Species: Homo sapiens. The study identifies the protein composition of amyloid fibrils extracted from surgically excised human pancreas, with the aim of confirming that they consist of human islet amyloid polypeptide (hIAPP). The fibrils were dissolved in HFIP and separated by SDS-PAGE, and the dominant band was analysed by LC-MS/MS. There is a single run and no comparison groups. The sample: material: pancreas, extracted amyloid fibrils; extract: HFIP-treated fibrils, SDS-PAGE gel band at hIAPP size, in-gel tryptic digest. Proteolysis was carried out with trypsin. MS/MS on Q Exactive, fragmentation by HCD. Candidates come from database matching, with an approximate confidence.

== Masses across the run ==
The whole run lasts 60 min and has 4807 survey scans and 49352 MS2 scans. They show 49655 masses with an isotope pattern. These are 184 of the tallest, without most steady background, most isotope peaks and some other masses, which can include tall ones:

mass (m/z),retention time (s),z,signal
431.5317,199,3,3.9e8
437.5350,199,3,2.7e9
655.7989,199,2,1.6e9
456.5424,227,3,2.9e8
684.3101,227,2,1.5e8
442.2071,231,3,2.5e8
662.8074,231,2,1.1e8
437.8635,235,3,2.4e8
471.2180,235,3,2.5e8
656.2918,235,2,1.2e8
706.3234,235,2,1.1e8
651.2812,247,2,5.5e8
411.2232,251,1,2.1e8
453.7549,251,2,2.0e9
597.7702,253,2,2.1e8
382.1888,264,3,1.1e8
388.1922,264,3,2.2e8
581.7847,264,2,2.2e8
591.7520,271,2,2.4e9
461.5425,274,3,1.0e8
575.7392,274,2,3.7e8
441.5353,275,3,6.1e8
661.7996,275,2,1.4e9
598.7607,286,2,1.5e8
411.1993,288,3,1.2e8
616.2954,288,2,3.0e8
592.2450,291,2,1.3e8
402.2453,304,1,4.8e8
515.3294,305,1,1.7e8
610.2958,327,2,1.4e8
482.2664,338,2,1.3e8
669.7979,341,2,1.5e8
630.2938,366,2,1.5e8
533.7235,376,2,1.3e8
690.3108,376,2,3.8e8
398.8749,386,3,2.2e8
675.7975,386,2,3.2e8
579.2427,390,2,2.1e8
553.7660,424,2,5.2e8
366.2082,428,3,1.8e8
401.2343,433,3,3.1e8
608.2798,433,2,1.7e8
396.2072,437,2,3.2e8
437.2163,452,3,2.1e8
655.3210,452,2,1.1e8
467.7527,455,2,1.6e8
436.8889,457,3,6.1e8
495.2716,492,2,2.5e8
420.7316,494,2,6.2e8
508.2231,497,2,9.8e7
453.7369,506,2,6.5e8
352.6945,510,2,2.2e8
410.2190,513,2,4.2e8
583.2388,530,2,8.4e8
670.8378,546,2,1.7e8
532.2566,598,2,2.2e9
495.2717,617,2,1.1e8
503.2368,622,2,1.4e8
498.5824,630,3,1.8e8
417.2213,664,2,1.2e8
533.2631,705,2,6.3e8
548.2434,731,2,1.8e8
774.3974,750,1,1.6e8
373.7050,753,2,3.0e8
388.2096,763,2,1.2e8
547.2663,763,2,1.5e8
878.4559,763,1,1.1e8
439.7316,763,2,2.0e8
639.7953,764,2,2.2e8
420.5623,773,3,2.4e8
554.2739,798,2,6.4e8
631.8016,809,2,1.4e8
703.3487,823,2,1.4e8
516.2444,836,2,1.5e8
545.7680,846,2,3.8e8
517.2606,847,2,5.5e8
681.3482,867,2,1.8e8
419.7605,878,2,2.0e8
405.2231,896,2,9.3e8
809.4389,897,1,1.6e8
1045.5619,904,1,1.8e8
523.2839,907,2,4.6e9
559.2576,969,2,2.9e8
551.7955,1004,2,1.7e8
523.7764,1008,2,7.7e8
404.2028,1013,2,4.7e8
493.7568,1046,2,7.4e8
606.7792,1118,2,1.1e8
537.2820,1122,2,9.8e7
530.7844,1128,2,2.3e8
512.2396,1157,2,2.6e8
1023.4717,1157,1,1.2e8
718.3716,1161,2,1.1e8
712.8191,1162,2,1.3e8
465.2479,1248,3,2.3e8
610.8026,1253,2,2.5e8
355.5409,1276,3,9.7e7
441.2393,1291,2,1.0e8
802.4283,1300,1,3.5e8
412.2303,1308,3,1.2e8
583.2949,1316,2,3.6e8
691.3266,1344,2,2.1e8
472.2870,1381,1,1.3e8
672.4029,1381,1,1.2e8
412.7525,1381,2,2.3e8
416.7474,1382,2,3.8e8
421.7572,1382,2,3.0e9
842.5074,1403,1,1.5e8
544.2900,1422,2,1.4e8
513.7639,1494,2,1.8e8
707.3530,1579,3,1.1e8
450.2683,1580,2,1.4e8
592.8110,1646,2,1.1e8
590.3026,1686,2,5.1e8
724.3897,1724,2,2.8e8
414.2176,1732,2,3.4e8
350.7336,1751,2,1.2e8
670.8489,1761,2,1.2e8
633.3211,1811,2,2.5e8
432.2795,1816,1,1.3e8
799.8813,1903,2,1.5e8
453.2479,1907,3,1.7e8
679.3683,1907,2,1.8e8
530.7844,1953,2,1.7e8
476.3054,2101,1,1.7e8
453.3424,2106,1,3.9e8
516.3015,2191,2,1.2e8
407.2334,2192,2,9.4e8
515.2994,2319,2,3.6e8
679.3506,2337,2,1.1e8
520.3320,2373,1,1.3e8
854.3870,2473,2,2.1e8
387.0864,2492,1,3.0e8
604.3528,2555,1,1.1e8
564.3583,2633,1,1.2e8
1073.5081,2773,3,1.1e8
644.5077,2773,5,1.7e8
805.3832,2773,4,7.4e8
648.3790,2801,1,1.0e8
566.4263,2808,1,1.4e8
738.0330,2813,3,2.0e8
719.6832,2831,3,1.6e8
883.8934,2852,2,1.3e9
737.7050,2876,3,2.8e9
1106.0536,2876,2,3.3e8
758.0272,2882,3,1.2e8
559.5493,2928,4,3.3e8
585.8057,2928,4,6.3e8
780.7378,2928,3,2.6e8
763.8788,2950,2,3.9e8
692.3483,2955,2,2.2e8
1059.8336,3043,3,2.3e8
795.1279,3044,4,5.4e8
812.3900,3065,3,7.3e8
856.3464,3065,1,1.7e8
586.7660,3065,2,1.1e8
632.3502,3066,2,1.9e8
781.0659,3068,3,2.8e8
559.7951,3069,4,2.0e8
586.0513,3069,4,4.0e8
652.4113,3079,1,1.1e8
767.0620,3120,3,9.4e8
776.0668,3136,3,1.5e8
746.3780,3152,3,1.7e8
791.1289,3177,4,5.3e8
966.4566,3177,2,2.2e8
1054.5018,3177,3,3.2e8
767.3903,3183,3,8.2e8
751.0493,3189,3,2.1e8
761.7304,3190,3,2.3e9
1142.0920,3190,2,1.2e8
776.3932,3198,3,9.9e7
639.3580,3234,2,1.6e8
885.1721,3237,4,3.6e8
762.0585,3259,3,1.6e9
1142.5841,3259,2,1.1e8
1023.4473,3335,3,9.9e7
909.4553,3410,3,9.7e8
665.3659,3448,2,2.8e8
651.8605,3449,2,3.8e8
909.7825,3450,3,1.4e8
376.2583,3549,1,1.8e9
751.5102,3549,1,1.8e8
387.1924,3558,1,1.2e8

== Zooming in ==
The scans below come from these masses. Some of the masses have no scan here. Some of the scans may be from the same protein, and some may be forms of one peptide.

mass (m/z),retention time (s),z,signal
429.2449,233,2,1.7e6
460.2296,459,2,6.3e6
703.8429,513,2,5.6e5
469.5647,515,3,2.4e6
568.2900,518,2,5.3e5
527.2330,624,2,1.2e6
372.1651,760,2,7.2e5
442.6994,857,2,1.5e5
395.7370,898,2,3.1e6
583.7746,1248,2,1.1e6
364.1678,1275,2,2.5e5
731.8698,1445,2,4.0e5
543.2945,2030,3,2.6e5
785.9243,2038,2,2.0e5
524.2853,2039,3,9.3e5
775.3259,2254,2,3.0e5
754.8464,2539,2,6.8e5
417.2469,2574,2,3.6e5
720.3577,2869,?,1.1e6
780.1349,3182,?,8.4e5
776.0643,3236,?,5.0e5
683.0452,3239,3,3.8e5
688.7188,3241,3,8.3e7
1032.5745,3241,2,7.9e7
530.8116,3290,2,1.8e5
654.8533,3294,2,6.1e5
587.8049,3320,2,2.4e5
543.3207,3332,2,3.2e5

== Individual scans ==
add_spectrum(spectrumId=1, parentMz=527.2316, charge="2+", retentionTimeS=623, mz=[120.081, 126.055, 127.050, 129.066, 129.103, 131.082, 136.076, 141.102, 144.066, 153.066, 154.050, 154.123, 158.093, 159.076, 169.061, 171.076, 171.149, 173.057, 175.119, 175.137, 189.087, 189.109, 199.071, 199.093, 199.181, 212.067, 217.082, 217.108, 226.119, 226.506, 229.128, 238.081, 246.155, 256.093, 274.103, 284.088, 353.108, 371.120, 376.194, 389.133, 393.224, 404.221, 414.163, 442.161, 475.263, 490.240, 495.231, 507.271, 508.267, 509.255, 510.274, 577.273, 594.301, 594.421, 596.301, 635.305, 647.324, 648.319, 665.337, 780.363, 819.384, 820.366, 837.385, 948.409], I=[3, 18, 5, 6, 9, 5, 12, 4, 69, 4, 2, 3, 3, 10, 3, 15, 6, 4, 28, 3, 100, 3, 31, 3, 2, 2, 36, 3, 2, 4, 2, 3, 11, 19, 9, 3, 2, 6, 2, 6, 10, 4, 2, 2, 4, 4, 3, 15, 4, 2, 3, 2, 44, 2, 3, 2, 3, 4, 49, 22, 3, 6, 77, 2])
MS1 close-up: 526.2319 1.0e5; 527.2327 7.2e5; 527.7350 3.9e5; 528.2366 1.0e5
Annotation: 175.119 = y(1) +R, 246.155 = y(2) +A, 393.224 = y(3) +F, 507.271 = y(4) +N, 594.301 = y(5) +S, 665.337 = y(6) +A, 780.363 = y(7) +D, 837.385 = y(8) +G, 217.082 = b(2) +DT, 274.103 = b(3) +G, 389.133 = b(4) +D, 158.093 = y(1)-NH3, 229.128 = y(2)-NH3, 376.194 = y(3)-NH3, 490.240 = y(4)-NH3, 577.273 = y(5)-NH3, 647.324 = y(6)-H2O, 820.366 = y(8)-NH3, 199.071 = b(2)-H2O, 256.093 = b(3)-H2O, 371.120 = b(4)-H2O, 442.161 = b(5)-H2O, 189.087 = a(2), 131.082 = int. TG-CO, 159.076 = int. TG, 173.057 = int. GD, 120.081 = immonium F
Shortlist: {"DTGDASNFAR": "very high, 99%"}
Protein: Pancreatic triacylglycerol lipase (PNLIP, P16233)

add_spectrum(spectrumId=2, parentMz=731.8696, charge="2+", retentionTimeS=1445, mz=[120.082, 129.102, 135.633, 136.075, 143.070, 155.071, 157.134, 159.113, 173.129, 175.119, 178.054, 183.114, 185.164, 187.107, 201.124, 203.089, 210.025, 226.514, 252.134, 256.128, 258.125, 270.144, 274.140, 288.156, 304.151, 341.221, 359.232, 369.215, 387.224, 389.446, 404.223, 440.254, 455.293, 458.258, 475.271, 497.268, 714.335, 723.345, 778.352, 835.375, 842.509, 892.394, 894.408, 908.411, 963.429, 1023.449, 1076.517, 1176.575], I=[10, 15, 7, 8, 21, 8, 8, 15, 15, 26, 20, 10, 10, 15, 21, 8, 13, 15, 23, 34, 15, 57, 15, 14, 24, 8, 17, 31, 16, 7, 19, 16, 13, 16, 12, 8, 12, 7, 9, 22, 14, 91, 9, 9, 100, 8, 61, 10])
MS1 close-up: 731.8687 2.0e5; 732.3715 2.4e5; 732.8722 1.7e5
Annotation: 304.151 = y(3) +PST, 778.352 = y(7), 835.375 = y(8) +G, 892.394 = y(9) +G, 963.429 = y(10) +A, 1076.517 = y(11) +L, 201.124 = b(2) +IS, 288.156 = b(3) +S, 387.224 = b(4) +V, 183.114 = b(2)-H2O, 270.144 = b(3)-H2O, 369.215 = b(4)-H2O, 173.129 = a(2), 359.232 = a(4), 159.113 = int. SV-CO, 187.107 = int. SV, 256.128 = int. APS, 274.140 = int. SSV, 341.221 = int. VLAG
Shortlist: {"ISSVLAGGSC(+57.02)RAPST": "very high, 99%"}
Protein: Keratin, type I cytoskeletal 16 (KRT16, P08779) (or a close relative), a common contaminant

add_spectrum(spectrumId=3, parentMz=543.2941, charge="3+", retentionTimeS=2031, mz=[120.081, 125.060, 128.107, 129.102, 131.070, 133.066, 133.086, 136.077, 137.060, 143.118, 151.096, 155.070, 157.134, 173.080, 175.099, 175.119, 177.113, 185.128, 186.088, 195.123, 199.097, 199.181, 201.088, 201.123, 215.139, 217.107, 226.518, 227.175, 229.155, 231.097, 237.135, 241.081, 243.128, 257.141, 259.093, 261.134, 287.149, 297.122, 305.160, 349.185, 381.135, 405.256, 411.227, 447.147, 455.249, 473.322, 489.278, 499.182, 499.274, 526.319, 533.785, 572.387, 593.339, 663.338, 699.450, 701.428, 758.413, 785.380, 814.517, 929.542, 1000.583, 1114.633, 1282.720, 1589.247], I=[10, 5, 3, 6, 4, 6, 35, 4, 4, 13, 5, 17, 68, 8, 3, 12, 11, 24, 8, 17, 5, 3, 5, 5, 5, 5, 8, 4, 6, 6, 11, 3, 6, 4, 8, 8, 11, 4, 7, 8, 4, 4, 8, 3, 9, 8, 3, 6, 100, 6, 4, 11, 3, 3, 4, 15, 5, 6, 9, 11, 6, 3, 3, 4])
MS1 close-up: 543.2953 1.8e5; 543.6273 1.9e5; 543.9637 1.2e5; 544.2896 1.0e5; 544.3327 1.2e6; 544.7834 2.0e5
Annotation: 175.119 = y(1) +R, 473.322 = y(3) +K(+57.02)I, 572.387 = y(4) +V, 701.428 = y(5) +E, 814.517 = y(6) +L, 929.542 = y(7) +D, 1000.583 = y(8) +A, 1114.633 = y(9) +N, 593.339 = y(10)(2+) +A, 185.128 = b(2) +AL, 157.134 = a(2)
Shortlist: {"ALEEANADLEVK(+57.02)IR": "moderate, 75%"}
Protein: Keratin, type I cytoskeletal 16 (KRT16, P08779) (or a close relative), a common contaminant, if the peptide is right

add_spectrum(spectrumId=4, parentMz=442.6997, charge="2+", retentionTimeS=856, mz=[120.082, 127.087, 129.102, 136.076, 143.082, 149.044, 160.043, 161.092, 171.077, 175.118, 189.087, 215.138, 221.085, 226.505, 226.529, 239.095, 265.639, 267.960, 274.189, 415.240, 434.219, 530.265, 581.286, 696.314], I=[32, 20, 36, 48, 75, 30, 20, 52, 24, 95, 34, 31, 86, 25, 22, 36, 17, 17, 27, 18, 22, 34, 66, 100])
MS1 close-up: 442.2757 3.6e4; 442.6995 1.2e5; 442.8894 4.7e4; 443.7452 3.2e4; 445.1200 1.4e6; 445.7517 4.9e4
Annotation: 175.118 = y(1) +R, 274.189 = y(2) +V, 434.219 = y(3) +C(+57.02), 581.286 = y(4) +F, 696.314 = y(5) +D, 189.087 = b(2) +ST, 171.077 = b(2)-H2O, 161.092 = a(2), 120.082 = immonium F
Shortlist: {"STDFC(+57.02)VR": "very high, 99%"}
Protein: Membrane-bound acylglycerophosphatidylinositol O-acyltransferase MBOAT7 (MBOAT7, Q96N66)

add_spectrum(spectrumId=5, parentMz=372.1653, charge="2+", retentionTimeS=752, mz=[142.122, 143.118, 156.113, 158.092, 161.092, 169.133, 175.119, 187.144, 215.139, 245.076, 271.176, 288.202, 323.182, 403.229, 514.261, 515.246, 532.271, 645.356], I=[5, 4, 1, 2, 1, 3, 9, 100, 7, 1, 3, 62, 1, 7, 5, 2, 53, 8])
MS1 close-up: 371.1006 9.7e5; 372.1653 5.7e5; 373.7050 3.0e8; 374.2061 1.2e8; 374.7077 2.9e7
Annotation: no assignments
Shortlist: none found

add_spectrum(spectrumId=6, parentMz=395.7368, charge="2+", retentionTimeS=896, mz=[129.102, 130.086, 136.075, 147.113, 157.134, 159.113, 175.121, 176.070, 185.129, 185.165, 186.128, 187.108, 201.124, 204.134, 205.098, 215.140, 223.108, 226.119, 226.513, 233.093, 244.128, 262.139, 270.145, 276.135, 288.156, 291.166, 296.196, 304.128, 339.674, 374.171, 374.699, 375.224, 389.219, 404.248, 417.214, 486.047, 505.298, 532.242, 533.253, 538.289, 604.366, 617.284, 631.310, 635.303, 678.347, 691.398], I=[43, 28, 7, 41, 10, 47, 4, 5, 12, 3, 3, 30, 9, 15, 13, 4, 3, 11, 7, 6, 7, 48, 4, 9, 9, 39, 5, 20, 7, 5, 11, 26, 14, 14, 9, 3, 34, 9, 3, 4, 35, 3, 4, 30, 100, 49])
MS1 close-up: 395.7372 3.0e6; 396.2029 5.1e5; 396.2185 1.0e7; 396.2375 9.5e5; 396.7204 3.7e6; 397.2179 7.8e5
Annotation: 147.113 = y(1) +K, 204.134 = y(2) +G, 291.166 = y(3) +S, 404.248 = y(4) +L, 505.298 = y(5) +T, 604.366 = y(6) +V, 691.398 = y(7) +S, 187.108 = b(2) +VS, 129.102 = y(1)-H2O, 130.086 = y(1)-NH3, 159.113 = a(2), 201.124 = int. VT, 215.140 = int. TL, 270.145 = int. SVT-H2O, 288.156 = int. SVT
Shortlist: {"VSVTLSGK": "very high, 99%"}
Protein: Pancreatic triacylglycerol lipase (PNLIP, P16233)

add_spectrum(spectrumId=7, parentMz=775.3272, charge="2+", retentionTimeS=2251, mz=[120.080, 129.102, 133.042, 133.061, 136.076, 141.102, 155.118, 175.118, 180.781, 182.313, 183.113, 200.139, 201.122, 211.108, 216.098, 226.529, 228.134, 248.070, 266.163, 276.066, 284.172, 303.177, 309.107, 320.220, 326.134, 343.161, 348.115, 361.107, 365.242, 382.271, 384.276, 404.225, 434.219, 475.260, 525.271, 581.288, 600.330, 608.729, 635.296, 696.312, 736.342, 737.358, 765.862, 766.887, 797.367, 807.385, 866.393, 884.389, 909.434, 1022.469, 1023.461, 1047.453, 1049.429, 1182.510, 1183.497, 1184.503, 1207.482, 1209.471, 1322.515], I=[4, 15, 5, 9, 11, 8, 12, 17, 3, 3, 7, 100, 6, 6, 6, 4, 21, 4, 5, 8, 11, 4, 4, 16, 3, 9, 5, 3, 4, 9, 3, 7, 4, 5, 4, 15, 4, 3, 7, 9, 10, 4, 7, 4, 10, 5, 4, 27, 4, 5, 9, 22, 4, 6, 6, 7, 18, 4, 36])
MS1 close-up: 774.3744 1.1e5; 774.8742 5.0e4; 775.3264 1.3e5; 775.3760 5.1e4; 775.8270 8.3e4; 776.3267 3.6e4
Against scan 4, the neutral mass is about 665.25 Da heavier. Recurring here: scan 4's y(1), y(3), y(4) and y(5).
Annotation: 175.118 = y(1) +R, 434.219 = y(3) +C(+57.02)V, 581.288 = y(4) +F, 696.312 = y(5) +D, 797.367 = y(6) +T, 884.389 = y(7) +S, 1047.453 = y(8) +Y, 1207.482 = y(9) +C(+57.02), 1322.515 = y(10) +D, 228.134 = b(2) +NI, 343.161 = b(3) +D, 866.393 = y(7)-H2O, 211.108 = b(2)-NH3, 326.134 = b(3)-NH3, 200.139 = a(2), 248.070 = int. DC(+57.02)-CO, 276.066 = int. DC(+57.02), 120.080 = immonium F, 133.042 = immonium C(cam), 136.076 = immonium Y
Shortlist: {"NIDC(+57.02)YSTDFC(+57.02)VR": "very high, 99%"}
Protein: Membrane-bound acylglycerophosphatidylinositol O-acyltransferase MBOAT7 (MBOAT7, Q96N66)

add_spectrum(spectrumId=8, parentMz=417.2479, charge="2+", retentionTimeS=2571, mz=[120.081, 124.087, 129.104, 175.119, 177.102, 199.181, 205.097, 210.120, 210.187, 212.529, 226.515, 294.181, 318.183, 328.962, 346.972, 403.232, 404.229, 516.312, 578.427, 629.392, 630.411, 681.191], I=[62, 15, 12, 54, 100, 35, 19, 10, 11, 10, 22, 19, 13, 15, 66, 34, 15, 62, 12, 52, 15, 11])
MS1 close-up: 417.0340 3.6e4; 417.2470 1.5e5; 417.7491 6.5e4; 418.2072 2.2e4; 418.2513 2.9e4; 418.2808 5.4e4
Annotation: 175.119 = y(1) +R, 403.232 = y(3) +LD, 516.312 = y(4) +I, 629.392 = y(5) +I, 205.097 = b(2) +GF, 318.183 = b(3) +I, 177.102 = a(2), 120.081 = immonium F
Shortlist: {"GFIILDR": "high, 95%"}
Protein: Oligosaccharyltransferase complex subunit OSTC (OSTC, Q9NRP0)

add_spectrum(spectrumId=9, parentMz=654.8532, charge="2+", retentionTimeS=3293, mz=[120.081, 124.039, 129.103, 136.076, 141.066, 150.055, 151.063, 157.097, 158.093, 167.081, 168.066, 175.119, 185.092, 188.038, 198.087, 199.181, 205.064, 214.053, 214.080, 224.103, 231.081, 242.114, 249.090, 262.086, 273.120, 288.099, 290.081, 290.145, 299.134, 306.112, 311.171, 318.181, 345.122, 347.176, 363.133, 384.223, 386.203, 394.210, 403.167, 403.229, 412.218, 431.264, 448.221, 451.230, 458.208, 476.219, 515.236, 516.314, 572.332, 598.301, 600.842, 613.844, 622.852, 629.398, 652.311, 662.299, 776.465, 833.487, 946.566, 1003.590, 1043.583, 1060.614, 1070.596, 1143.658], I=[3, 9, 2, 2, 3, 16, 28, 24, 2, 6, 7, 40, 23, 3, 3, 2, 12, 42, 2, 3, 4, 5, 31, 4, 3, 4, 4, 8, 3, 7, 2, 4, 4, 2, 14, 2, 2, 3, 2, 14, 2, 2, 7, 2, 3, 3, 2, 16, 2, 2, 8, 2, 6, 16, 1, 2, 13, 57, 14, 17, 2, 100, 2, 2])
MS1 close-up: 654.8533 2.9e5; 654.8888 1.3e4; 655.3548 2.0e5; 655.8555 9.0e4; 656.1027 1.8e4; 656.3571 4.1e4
Against scan 8, the neutral mass is about 475.21 Da heavier. Shared peaks include scan 8's y(1), y(3), y(4) and y(5).
Annotation: 175.119 = y(1) +R, 290.145 = y(2) +D, 403.229 = y(3) +L, 516.314 = y(4) +I, 629.398 = y(5) +I, 776.465 = y(6) +F, 833.487 = y(7) +G, 946.566 = y(8) +L, 1003.590 = y(9) +G, 1060.614 = y(10) +G, 249.090 = b(2) +TM(+15.99), 306.112 = b(3) +G, 363.133 = b(4) +G, 476.219 = b(5) +L, 158.093 = y(1)-NH3, 273.120 = y(2)-NH3, 386.203 = y(3)-NH3, 1043.583 = y(10)-NH3, 1143.658 = y(11)-CH4SO, 185.092 = b(2)-CH4SO, 231.081 = b(2)-H2O, 242.114 = b(3)-CH4SO, 288.099 = b(3)-H2O, 299.134 = b(4)-CH4SO, 345.122 = b(4)-H2O, 412.218 = b(5)-CH4SO, 458.208 = b(5)-H2O, 662.299 = b(7)-H2O, 448.221 = a(5), 622.852 = p-CH4SO(2+), 205.064 = int. M(+15.99)G, 262.086 = int. M(+15.99)GG, 318.181 = int. LGF, 431.264 = int. LGFI, 120.081 = immonium F
Shortlist: {"TM(+15.99)GGLGFIILDR": "very high, 99%"}
Protein: Oligosaccharyltransferase complex subunit OSTC (OSTC, Q9NRP0)

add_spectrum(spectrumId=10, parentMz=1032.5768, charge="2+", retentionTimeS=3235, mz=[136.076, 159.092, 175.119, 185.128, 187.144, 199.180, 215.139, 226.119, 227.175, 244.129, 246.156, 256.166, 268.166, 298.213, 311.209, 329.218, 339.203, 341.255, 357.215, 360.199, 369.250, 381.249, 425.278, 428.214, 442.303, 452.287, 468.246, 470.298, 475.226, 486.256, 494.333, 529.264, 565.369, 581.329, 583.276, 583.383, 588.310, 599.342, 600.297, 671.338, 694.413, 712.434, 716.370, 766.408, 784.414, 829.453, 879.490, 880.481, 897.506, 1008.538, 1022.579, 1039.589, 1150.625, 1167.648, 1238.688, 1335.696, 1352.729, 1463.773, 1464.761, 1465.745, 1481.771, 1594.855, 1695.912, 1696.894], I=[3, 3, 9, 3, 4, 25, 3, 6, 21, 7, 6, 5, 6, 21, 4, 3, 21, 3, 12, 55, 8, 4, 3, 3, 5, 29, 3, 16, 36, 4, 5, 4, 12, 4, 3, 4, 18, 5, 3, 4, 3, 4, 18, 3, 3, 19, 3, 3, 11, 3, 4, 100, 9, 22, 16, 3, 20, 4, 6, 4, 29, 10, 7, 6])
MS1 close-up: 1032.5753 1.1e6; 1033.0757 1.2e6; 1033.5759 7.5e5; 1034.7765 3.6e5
Annotation: 175.119 = y(1) +R, 246.156 = y(2) +A, 360.199 = y(3) +N, 475.226 = y(4) +D, 588.310 = y(5) +I, 716.370 = y(6) +Q, 829.453 = y(7) +L, 1039.589 = y(9) +PI, 1167.648 = y(10) +Q, 1238.688 = y(11) +A, 1352.729 = y(12) +N, 1481.771 = y(13) +E, 1594.855 = y(14) +I, 1695.912 = y(15) +T, 227.175 = b(2) +II, 298.213 = b(3) +A, 369.250 = b(4) +A, 470.298 = b(5) +T, 583.383 = b(6) +I, 897.506 = b(9) +ENA, 1150.625 = y(10)-NH3, 1335.696 = y(12)-NH3, 1463.773 = y(13)-H2O, 452.287 = b(5)-H2O, 565.369 = b(6)-H2O, 694.413 = b(7)-H2O, 879.490 = b(9)-H2O, 880.481 = b(9)-NH3, 1008.538 = b(10)-NH3, 199.180 = a(2), 341.255 = a(4), 442.303 = a(5), 185.128 = int. IA, 187.144 = int. TI-CO, 215.139 = int. TI, 226.119 = int. QP, 244.129 = int. AAT, 256.166 = int. IAA, 339.203 = int. QPI, 357.215 = int. IAAT, 428.214 = int. IENA
Shortlist: {"IIAATIENAQPILQIDNAR": "very high, 99%"}
Protein: Keratin, type I cytoskeletal 16 (KRT16, P08779) (or a close relative), a common contaminant

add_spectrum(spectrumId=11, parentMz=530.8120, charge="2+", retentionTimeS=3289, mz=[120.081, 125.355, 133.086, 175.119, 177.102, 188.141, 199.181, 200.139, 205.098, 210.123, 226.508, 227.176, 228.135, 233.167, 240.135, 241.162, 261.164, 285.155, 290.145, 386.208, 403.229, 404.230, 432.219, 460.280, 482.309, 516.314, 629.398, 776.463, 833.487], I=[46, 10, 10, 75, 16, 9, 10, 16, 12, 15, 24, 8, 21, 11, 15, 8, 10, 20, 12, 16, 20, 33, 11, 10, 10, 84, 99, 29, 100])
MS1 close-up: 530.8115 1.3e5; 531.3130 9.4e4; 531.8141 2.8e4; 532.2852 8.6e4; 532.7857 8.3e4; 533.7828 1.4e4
Against scan 8, the neutral mass is about 227.13 Da heavier. The peaks in common include scan 8's y(1), y(3), y(4) and y(5). Moved by the same mass: that scan's b(2) to 432.219 (b(5) here).
Annotation: 175.119 = y(1) +R, 290.145 = y(2) +D, 403.229 = y(3) +L, 516.314 = y(4) +I, 629.398 = y(5) +I, 776.463 = y(6) +F, 833.487 = y(7) +G, 228.135 = b(3) +GGL, 285.155 = b(4) +G, 432.219 = b(5) +F, 386.208 = y(3)-NH3, 210.123 = b(3)-H2O, 200.139 = a(3), 404.230 = a(5), 177.102 = int. GF-CO, 199.181 = int. II-CO, 205.098 = int. GF, 227.176 = int. II, 120.081 = immonium F
Shortlist: {"GGLGFIILDR": "very high, 99%"}
Protein: Oligosaccharyltransferase complex subunit OSTC (OSTC, Q9NRP0)

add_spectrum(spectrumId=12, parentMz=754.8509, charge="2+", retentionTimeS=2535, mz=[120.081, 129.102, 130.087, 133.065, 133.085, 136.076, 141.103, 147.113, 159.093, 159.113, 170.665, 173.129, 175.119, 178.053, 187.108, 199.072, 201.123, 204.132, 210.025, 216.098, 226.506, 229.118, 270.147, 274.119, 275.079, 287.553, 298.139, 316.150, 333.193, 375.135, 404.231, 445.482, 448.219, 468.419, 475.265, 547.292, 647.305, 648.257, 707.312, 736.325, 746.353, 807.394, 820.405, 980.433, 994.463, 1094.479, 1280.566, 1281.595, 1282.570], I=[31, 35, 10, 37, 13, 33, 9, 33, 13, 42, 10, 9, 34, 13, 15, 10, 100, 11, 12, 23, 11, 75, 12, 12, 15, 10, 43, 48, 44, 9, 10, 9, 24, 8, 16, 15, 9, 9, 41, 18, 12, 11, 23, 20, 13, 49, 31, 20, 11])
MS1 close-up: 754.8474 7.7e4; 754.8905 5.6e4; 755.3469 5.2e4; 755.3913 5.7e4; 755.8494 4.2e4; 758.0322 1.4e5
Annotation: 147.113 = y(1) +K, 333.193 = y(2) +W, 448.219 = y(3) +D, 547.292 = y(4) +V, 707.312 = y(5) +C(+57.02), 820.405 = y(6) +I, 980.433 = y(7) +C(+57.02), 1094.479 = y(8) +N, 1280.566 = y(10) +SV, 229.118 = b(2) +VE, 316.150 = b(3) +S, 129.102 = y(1)-H2O, 130.087 = y(1)-NH3, 298.139 = b(3)-H2O, 201.123 = a(2), 159.113 = int. SV-CO, 187.108 = int. SV, 275.079 = int. NC(+57.02), 375.135 = int. C(+57.02)VD, 159.093 = immonium W
Shortlist: {"VESVNC(+57.02)IC(+57.02)VDWK": "very high, 99%"}
Protein: Pancreatic triacylglycerol lipase (PNLIP, P16233)

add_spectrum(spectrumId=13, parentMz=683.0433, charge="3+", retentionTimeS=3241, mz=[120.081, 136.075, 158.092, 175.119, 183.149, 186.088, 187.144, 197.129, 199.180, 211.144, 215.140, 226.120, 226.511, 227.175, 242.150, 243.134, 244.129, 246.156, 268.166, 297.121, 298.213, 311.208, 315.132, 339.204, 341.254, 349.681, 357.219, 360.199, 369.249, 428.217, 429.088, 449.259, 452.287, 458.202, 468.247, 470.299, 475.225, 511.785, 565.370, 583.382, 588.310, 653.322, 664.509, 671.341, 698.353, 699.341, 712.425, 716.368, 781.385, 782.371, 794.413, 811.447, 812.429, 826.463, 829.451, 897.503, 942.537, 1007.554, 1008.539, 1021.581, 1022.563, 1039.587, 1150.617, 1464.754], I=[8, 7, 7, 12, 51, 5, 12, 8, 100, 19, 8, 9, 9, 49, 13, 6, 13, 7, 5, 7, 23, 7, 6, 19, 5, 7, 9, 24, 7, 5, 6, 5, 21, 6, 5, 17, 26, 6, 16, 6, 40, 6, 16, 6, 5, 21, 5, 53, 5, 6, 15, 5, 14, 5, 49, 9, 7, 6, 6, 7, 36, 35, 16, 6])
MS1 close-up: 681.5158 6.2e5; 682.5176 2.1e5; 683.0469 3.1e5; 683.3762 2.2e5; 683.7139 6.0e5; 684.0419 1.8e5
Against scan 10, the neutral mass is about 17.03 Da lighter. The peaks in common include scan 10's y(1), y(2), y(3), y(4), y(5), y(6), y(7) and y(9). Moved by the same mass: scan 10's y(10) to 1150.617, y(13) to 1464.754.
Annotation: 175.119 = y(1) +R, 246.156 = y(2) +A, 360.199 = y(3) +N, 475.225 = y(4) +D, 588.310 = y(5) +I, 716.368 = y(6) +Q, 829.451 = y(7) +L, 942.537 = y(8) +I, 1039.587 = y(9) +P, 1150.617 = y(10) +Q(-17.03), 1464.754 = y(13) +ENA, 227.175 = b(2) +II, 298.213 = b(3) +A, 369.249 = b(4) +A, 470.299 = b(5) +T, 583.382 = b(6) +I, 712.425 = b(7) +E, 826.463 = b(8) +N, 897.503 = b(9) +A, 1008.539 = b(10) +Q(-17.03), 158.092 = y(1)-NH3, 458.202 = y(4)-NH3, 698.353 = y(6)-H2O, 699.341 = y(6)-NH3, 349.681 = y(6)-H2O(2+), 811.447 = y(7)-H2O, 812.429 = y(7)-NH3, 1021.581 = y(9)-H2O, 1022.563 = y(9)-NH3, 511.785 = y(9)-NH3(2+), 452.287 = b(5)-H2O, 565.370 = b(6)-H2O, 199.180 = a(2), 341.254 = a(4), 183.149 = int. PI-CO, 186.088 = int. NA, 187.144 = int. TI-CO, 197.129 = int. TI-H2O, 211.144 = int. PI, 215.140 = int. TI, 226.120 = int. AAT-H2O, 242.150 = int. LQ, 243.134 = int. IE, 244.129 = int. AAT, 297.121 = int. NAQ(-17.03), 315.132 = int. ENA, 428.217 = int. IENA
Shortlist: {"IIAATIENAQ(-17.03)PILQIDNAR": "high, 85%"}
Protein: Keratin, type I cytoskeletal 16 (KRT16, P08779) (or a close relative), a common contaminant

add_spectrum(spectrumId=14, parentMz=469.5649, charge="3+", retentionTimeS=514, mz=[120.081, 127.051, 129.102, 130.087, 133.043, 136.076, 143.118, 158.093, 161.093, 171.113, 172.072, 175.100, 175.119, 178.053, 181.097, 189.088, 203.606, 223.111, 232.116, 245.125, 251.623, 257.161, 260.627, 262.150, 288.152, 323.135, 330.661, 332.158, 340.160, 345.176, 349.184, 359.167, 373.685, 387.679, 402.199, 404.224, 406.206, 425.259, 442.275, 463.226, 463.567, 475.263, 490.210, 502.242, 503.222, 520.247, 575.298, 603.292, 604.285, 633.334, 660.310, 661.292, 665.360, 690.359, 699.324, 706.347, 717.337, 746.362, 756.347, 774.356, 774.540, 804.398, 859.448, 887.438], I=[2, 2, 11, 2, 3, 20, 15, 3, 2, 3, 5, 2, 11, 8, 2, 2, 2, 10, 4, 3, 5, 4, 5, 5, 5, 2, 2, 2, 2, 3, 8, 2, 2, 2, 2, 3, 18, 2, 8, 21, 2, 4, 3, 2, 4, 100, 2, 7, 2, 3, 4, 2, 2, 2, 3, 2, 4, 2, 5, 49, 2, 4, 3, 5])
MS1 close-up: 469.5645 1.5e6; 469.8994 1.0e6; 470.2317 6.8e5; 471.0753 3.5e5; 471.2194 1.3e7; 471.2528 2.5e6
Annotation: 175.119 = y(1) +R, 262.150 = y(2) +S, 349.184 = y(3) +S, 406.206 = y(4) +G, 203.606 = y(4)(2+), 463.226 = y(5) +G, 232.116 = y(5)(2+), 520.247 = y(6) +G, 260.627 = y(6)(2+), 633.334 = y(7) +I, 690.359 = y(8) +G, 804.398 = y(10) +GG, 490.210 = b(5), 603.292 = b(6) +I, 660.310 = b(7) +G, 330.661 = b(7)(2+), 717.337 = b(8) +G, 359.167 = b(8)(2+), 774.356 = b(9) +G, 387.679 = b(9)(2+), 887.438 = b(10) +I, 158.093 = y(1)-NH3, 245.125 = y(2)-NH3, 332.158 = y(3)-NH3, 223.111 = y(5)-H2O(2+), 502.242 = y(6)-H2O, 503.222 = y(6)-NH3, 251.623 = y(6)-H2O(2+), 699.324 = b(8)-H2O, 756.347 = b(9)-H2O, 575.298 = a(6), 746.362 = a(9), 859.448 = a(10), 463.567 = p-H2O(3+), 143.118 = int. GI-CO, 171.113 = int. GI, 172.072 = int. GGG, 133.043 = immonium C(cam)
Shortlist: {"KGSC(+57.02)GIGGGIGGGSSR": "very high, 99%"}
Protein: Keratin, type I cytoskeletal 16 (KRT16, P08779) (or a close relative), a common contaminant

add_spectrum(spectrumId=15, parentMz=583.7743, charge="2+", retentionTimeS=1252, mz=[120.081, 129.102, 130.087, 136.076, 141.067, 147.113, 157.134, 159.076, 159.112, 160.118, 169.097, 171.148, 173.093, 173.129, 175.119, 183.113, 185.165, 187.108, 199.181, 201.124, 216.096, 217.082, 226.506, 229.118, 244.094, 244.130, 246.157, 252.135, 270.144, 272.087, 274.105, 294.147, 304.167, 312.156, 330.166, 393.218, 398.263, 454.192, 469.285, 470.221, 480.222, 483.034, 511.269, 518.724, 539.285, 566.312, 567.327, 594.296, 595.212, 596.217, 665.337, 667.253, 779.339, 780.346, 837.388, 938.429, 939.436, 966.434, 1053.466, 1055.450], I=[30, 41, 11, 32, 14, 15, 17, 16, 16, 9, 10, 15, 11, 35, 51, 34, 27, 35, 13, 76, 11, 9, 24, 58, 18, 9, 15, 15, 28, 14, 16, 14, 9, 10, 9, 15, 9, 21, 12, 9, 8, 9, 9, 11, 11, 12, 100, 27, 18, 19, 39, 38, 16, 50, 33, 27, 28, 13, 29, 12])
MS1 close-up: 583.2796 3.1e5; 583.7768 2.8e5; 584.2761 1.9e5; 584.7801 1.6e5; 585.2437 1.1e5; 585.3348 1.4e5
Relative to scan 1, this peptide measures about 113.09 Da heavier. Shared peaks include that scan's y(1), y(2), y(3), y(5), y(6) and y(8). Moved by the same mass: that scan's b(2) to 330.166 (b(3) here).
Annotation: 175.119 = y(1) +R, 246.157 = y(2) +A, 393.218 = y(3) +F, 594.296 = y(5) +SN, 665.337 = y(6) +A, 837.388 = y(8) +GD, 938.429 = y(9) +T, 1053.466 = y(10) +D, 229.118 = b(2) +LD, 330.166 = b(3) +T, 518.724 = y(10)-NH3(2+), 312.156 = b(3)-H2O, 201.124 = a(2), 244.094 = int. GDA, 274.105 = int. DTG, 120.081 = immonium F, 939.436 = y(9)+i
Shortlist: {"LDTGDASNFAR": "very high, 99%"}
Protein: Pancreatic triacylglycerol lipase (PNLIP, P16233)

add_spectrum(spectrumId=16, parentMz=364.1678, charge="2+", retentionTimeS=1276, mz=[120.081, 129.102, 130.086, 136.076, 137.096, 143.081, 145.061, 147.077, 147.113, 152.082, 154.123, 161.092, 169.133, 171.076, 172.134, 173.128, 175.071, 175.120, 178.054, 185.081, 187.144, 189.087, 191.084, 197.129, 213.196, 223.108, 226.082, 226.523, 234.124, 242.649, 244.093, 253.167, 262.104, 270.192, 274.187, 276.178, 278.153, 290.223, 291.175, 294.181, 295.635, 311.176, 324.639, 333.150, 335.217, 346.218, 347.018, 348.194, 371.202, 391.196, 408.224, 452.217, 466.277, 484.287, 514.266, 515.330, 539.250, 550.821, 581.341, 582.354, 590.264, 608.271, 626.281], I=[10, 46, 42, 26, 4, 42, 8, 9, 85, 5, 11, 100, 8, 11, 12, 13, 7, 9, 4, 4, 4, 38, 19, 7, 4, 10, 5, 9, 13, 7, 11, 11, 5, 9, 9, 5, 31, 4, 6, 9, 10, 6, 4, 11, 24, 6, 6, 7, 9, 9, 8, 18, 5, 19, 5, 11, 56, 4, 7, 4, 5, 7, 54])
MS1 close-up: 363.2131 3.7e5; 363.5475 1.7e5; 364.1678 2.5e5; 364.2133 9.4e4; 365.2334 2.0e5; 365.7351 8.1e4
Annotation: 147.113 = y(1) +K, 278.153 = y(2) +M, 452.217 = y(4) +SS, 539.250 = y(5) +S, 626.281 = y(6) +S, 189.087 = b(2) +TS, 129.102 = y(1)-H2O, 130.086 = y(1)-NH3, 608.271 = y(6)-H2O, 171.076 = b(2)-H2O, 161.092 = a(2), 147.077 = int. SS-CO, 175.071 = int. SS, 244.093 = int. SSS-H2O, 262.104 = int. SSS
Shortlist: {"TSSSSMK": "very high, 98%"}
Protein: Keratin, type I cytoskeletal 16 (KRT16, P08779) (or a close relative), a common contaminant

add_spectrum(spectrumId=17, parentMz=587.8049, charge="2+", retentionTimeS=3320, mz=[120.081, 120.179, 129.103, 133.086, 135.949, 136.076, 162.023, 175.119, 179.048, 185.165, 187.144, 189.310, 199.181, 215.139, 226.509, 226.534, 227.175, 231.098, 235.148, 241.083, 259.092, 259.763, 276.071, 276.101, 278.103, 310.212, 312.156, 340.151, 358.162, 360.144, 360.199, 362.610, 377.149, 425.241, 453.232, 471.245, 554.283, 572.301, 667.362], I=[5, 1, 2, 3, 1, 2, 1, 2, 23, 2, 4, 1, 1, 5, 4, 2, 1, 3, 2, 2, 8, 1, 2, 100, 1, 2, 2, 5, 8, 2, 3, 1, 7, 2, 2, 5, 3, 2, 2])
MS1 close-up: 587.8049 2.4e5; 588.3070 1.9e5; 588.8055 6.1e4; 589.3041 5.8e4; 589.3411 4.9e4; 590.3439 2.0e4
Annotation: 179.048 = y(1) +C(+57.02), 276.101 = y(2) +P, 377.149 = y(3) +T, 259.092 = b(2) +EE, 358.162 = b(3) +V, 471.245 = b(4) +L, 241.083 = b(2)-H2O, 340.151 = b(3)-H2O, 453.232 = b(4)-H2O, 667.362 = b(6)-H2O, 231.098 = a(2), 187.144 = int. LT-CO, 199.181 = int. LL-CO, 215.139 = int. LT, 227.175 = int. LL
Shortlist: {"EEVLLTLTPC(+57.02)": "very high, 98%"}
Protein: Pancreatic triacylglycerol lipase (PNLIP, P16233)

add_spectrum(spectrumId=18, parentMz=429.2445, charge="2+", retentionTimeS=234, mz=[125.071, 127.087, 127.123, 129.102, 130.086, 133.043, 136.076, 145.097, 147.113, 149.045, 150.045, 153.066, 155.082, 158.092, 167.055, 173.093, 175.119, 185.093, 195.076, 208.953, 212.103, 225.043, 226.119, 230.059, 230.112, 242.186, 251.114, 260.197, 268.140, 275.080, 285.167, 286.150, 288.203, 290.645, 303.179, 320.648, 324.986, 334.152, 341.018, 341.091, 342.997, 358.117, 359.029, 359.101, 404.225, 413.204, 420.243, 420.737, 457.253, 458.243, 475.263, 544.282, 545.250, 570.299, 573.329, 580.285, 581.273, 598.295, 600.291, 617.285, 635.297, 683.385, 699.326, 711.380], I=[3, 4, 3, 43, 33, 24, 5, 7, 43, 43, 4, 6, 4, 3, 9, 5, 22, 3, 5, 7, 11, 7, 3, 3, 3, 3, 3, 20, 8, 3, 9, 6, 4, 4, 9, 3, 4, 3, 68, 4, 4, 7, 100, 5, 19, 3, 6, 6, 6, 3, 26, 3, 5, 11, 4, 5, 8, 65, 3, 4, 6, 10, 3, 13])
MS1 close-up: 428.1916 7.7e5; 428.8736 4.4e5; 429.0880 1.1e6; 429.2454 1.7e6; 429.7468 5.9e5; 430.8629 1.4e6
Annotation: 147.113 = y(1) +K, 260.197 = y(2) +I, 573.329 = y(5) +PSE, 285.167 = b(2) +QR, 598.295 = b(5) +PSE, 711.380 = b(6) +I, 129.102 = y(1)-H2O, 130.086 = y(1)-NH3, 242.186 = y(2)-H2O, 268.140 = b(2)-NH3, 580.285 = b(5)-H2O, 581.273 = b(5)-NH3, 290.645 = b(5)-H2O(2+), 570.299 = a(5), 683.385 = a(6), 420.243 = p-H2O(2+), 420.737 = p-NH3(2+)
Shortlist: {"QRPSEIK": "moderate, 70%"}
Protein: Keratin, type I cytoskeletal 16 (KRT16, P08779) (or a close relative), a common contaminant, if the peptide is right

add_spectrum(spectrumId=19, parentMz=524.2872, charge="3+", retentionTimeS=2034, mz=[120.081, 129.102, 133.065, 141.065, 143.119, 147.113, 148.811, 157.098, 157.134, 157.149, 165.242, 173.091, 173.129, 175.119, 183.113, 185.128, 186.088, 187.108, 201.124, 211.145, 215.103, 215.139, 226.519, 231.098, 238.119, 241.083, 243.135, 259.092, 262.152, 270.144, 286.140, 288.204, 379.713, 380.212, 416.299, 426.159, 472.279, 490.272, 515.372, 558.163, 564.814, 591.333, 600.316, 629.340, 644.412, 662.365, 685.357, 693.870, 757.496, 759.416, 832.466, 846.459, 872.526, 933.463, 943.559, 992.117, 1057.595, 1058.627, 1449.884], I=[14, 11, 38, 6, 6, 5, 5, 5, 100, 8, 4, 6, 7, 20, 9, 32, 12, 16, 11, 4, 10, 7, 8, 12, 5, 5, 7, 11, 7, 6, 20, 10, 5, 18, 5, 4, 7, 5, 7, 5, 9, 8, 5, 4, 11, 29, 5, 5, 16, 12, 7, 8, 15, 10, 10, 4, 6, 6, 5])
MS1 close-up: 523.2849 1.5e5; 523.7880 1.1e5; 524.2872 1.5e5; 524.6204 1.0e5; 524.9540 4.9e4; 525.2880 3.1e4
Annotation: 175.119 = y(1) +R, 288.204 = y(2) +I, 416.299 = y(3) +K, 515.372 = y(4) +V, 644.412 = y(5) +E, 757.496 = y(6) +L, 872.526 = y(7) +D, 943.559 = y(8) +A, 472.279 = y(8)(2+), 1057.595 = y(9) +N, 564.814 = y(10)(2+) +A, 629.340 = y(11)(2+) +E, 693.870 = y(12)(2+) +E, 185.128 = b(2) +AL, 685.357 = y(12)-NH3(2+), 157.134 = a(2)
Shortlist: {"ALEEANADLEVKIR": "very high, 99%"}
Protein: Keratin, type I cytoskeletal 16 (KRT16, P08779) (or a close relative), a common contaminant

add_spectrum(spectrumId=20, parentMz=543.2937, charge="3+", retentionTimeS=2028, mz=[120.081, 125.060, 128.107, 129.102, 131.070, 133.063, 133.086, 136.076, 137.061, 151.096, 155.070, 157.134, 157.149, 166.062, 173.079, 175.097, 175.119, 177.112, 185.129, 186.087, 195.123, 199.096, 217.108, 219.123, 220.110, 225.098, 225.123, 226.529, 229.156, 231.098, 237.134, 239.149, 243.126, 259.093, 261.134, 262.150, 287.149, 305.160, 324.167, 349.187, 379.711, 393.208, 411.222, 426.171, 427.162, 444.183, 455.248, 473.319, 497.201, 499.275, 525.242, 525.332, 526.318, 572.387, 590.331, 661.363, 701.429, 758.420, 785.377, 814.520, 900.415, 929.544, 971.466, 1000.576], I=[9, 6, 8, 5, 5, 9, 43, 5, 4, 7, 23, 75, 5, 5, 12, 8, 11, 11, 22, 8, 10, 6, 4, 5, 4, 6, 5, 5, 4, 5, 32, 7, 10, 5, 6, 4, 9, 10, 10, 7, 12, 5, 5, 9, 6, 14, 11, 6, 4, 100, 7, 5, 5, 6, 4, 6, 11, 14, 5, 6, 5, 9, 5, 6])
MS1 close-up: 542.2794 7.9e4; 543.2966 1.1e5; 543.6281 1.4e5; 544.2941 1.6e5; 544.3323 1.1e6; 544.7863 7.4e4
Relative to scan 19, the neutral mass is about 57.02 Da heavier. Recurring here: scan 19's b(2) and y(1). Moved by the same mass: that scan's y(3) to 473.319, y(4) to 572.387, y(5) to 701.429, y(6) to 814.520, y(7) to 929.544.
Annotation: 175.119 = y(1) +R, 473.319 = y(3) +K(+57.02)I, 572.387 = y(4) +V, 701.429 = y(5) +E, 814.520 = y(6) +L, 929.544 = y(7) +D, 1000.576 = y(8) +A, 185.129 = b(2) +AL, 157.134 = a(2)
Shortlist: {"ALEEANADLEVK(+57.02)IR": "moderate, 75%"}
Protein: Keratin, type I cytoskeletal 16 (KRT16, P08779) (or a close relative), a common contaminant, if the peptide is right

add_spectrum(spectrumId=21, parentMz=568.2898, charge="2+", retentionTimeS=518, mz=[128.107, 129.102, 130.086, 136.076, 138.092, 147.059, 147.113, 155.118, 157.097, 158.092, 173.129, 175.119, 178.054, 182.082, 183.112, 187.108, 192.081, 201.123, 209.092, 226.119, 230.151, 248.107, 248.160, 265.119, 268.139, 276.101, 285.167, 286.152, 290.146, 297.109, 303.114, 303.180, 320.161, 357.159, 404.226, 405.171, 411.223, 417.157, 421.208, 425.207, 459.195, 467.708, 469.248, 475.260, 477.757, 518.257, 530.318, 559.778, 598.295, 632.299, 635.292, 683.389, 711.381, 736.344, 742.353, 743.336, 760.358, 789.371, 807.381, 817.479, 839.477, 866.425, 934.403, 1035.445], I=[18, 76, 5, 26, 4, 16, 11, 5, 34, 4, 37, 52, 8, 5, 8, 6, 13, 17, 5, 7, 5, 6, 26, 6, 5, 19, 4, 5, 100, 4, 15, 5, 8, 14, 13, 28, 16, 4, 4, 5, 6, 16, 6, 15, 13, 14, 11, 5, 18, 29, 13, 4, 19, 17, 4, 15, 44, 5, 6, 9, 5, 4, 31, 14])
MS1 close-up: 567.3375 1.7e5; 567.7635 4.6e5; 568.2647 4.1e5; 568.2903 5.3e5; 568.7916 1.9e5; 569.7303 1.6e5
Annotation: 182.082 = y(1) +Y, 297.109 = y(2) +D, 425.207 = y(3) +K, 285.167 = b(2) +QR, 469.248 = b(4) +PS, 598.295 = b(5) +E, 711.381 = b(6) +I, 839.477 = b(7) +K, 477.757 = b(8)(2+) +D, 736.344 = y(6)-H2O, 268.139 = b(2)-NH3, 683.389 = a(6), 559.778 = p-NH3(2+), 136.076 = immonium Y
Shortlist: {"QRPSEIKDY": "moderate, 80%"}
Protein: Keratin, type I cytoskeletal 16 (KRT16, P08779) (or a close relative), a common contaminant, if the peptide is right

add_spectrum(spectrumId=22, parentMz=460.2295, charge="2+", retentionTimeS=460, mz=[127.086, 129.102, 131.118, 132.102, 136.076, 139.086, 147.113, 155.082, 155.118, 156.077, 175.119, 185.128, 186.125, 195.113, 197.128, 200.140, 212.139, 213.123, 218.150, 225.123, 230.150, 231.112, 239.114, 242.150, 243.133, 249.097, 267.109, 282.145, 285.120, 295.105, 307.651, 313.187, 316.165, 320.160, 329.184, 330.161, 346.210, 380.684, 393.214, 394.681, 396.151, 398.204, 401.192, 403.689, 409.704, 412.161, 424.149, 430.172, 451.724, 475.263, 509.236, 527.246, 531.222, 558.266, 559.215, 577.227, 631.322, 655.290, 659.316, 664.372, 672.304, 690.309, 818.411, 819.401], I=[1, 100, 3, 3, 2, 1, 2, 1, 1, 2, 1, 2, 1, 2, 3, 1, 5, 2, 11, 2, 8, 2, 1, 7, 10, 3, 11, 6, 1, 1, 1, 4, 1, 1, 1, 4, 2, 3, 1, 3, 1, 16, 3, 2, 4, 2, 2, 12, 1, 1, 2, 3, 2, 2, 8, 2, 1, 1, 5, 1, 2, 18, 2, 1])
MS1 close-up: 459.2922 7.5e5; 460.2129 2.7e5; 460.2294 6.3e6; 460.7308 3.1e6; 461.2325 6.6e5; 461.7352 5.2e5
Annotation: 132.102 = y(1) +L, 398.204 = y(3) +HE, 527.246 = y(4) +E, 690.309 = y(5) +Y, 818.411 = y(6) +K, 409.704 = y(6)(2+), 230.150 = b(2) +TK, 393.214 = b(3) +Y, 659.316 = b(5) +EH, 330.161 = b(5)(2+), 394.681 = b(6)(2+) +E, 243.133 = y(2)-H2O, 509.236 = y(4)-H2O, 672.304 = y(5)-H2O, 401.192 = y(6)-NH3(2+), 212.139 = b(2)-H2O, 213.123 = b(2)-NH3, 631.322 = a(5), 396.151 = int. EHE, 412.161 = int. YEH-H2O, 430.172 = int. YEH, 558.266 = int. KYEH, 559.215 = int. YEHE, 136.076 = immonium Y
Shortlist: {"TKYEHEL": "very high, 99%"}
Protein: Keratin, type I cytoskeletal 16 (KRT16, P08779) (or a close relative), a common contaminant

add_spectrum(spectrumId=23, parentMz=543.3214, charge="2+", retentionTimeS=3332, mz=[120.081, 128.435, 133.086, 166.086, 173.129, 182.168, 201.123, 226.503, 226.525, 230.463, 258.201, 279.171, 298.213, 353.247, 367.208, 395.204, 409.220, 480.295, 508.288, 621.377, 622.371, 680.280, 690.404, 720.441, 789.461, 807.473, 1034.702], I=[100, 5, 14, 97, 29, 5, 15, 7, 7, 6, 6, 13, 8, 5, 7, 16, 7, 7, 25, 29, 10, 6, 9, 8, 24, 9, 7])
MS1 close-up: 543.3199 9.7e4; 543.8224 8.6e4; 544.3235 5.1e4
Annotation: 166.086 = y(1) +F, 279.171 = y(2) +L, 201.123 = b(2) +VT, 395.204 = b(4) +GH, 508.288 = b(5) +I, 621.377 = b(6) +L, 720.441 = b(7) +V, 807.473 = b(8) +S, 789.461 = b(8)-H2O, 173.129 = a(2), 367.208 = a(4), 480.295 = a(5), 409.220 = int. TGHI, 120.081 = immonium F
Shortlist: {"VTGHILVSLF": "very high, 99%"}
Protein: Pancreatic triacylglycerol lipase (PNLIP, P16233)

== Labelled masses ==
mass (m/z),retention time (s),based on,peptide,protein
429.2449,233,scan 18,QRPSEIK (uncertain),"KRT16 (or a close relative), a contaminant, if the peptide is right"
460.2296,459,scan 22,TKYEHEL,"KRT16 (or a close relative), a contaminant"
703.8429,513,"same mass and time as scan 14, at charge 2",KGSC(+57.02)GIGGGIGGGSSR,"KRT16 (or a close relative), a contaminant"
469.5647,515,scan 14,KGSC(+57.02)GIGGGIGGGSSR,"KRT16 (or a close relative), a contaminant"
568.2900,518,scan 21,QRPSEIKDY (uncertain),"KRT16 (or a close relative), a contaminant, if the peptide is right"
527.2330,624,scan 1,DTGDASNFAR,PNLIP
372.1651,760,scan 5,unassigned,-
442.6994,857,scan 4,STDFC(+57.02)VR,MBOAT7
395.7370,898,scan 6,VSVTLSGK,PNLIP
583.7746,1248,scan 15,LDTGDASNFAR,PNLIP
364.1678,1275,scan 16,TSSSSMK,"KRT16 (or a close relative), a contaminant"
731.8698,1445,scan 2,ISSVLAGGSC(+57.02)RAPST,"KRT16 (or a close relative), a contaminant"
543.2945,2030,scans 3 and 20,ALEEANADLEVK(+57.02)IR (uncertain),"KRT16 (or a close relative), a contaminant, if the peptide is right"
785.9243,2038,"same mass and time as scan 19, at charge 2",ALEEANADLEVKIR,"KRT16 (or a close relative), a contaminant"
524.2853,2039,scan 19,ALEEANADLEVKIR,"KRT16 (or a close relative), a contaminant"
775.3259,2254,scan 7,NIDC(+57.02)YSTDFC(+57.02)VR,MBOAT7
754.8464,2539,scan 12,VESVNC(+57.02)IC(+57.02)VDWK,PNLIP
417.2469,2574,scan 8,GFIILDR,OSTC
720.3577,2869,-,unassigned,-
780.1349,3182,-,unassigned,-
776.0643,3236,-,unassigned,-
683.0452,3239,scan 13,IIAATIENAQ(-17.03)PILQIDNAR,"KRT16 (or a close relative), a contaminant"
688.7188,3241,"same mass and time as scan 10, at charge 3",IIAATIENAQPILQIDNAR,"KRT16 (or a close relative), a contaminant"
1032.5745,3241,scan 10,IIAATIENAQPILQIDNAR,"KRT16 (or a close relative), a contaminant"
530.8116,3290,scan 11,GGLGFIILDR,OSTC
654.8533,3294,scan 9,TM(+15.99)GGLGFIILDR,OSTC
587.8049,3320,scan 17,EEVLLTLTPC(+57.02),PNLIP
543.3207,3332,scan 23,VTGHILVSLF,PNLIP

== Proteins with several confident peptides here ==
- Scans 1, 6, 12, 15, 17 and 23: 6 peptides of Pancreatic triacylglycerol lipase (PNLIP, P16233). These scans cover residues 113-124, 344-354, 359-366, 368-377 and 456-465 of its 465 residues.
- Scans 2, 10, 13, 14, 16, 19 and 22: 6 peptides of Keratin, type I cytoskeletal 16 (KRT16, P08779), a common contaminant. These scans cover residues 9-45, 137-150, 178-196 and 204-210 of its 473 residues. 4 of the peptides could also come from a close relative. Scans 3, 18, 20 and 21 may belong here too.
- Scans 4 and 7: 2 peptides of Membrane-bound acylglycerophosphatidylinositol O-acyltransferase MBOAT7 (MBOAT7, Q96N66). These scans cover residues 301-312 of its 472 residues.
- Scans 8, 9 and 11: 3 peptides of Oligosaccharyltransferase complex subunit OSTC (OSTC, Q9NRP0). These scans cover residues 95-106 of its 149 residues.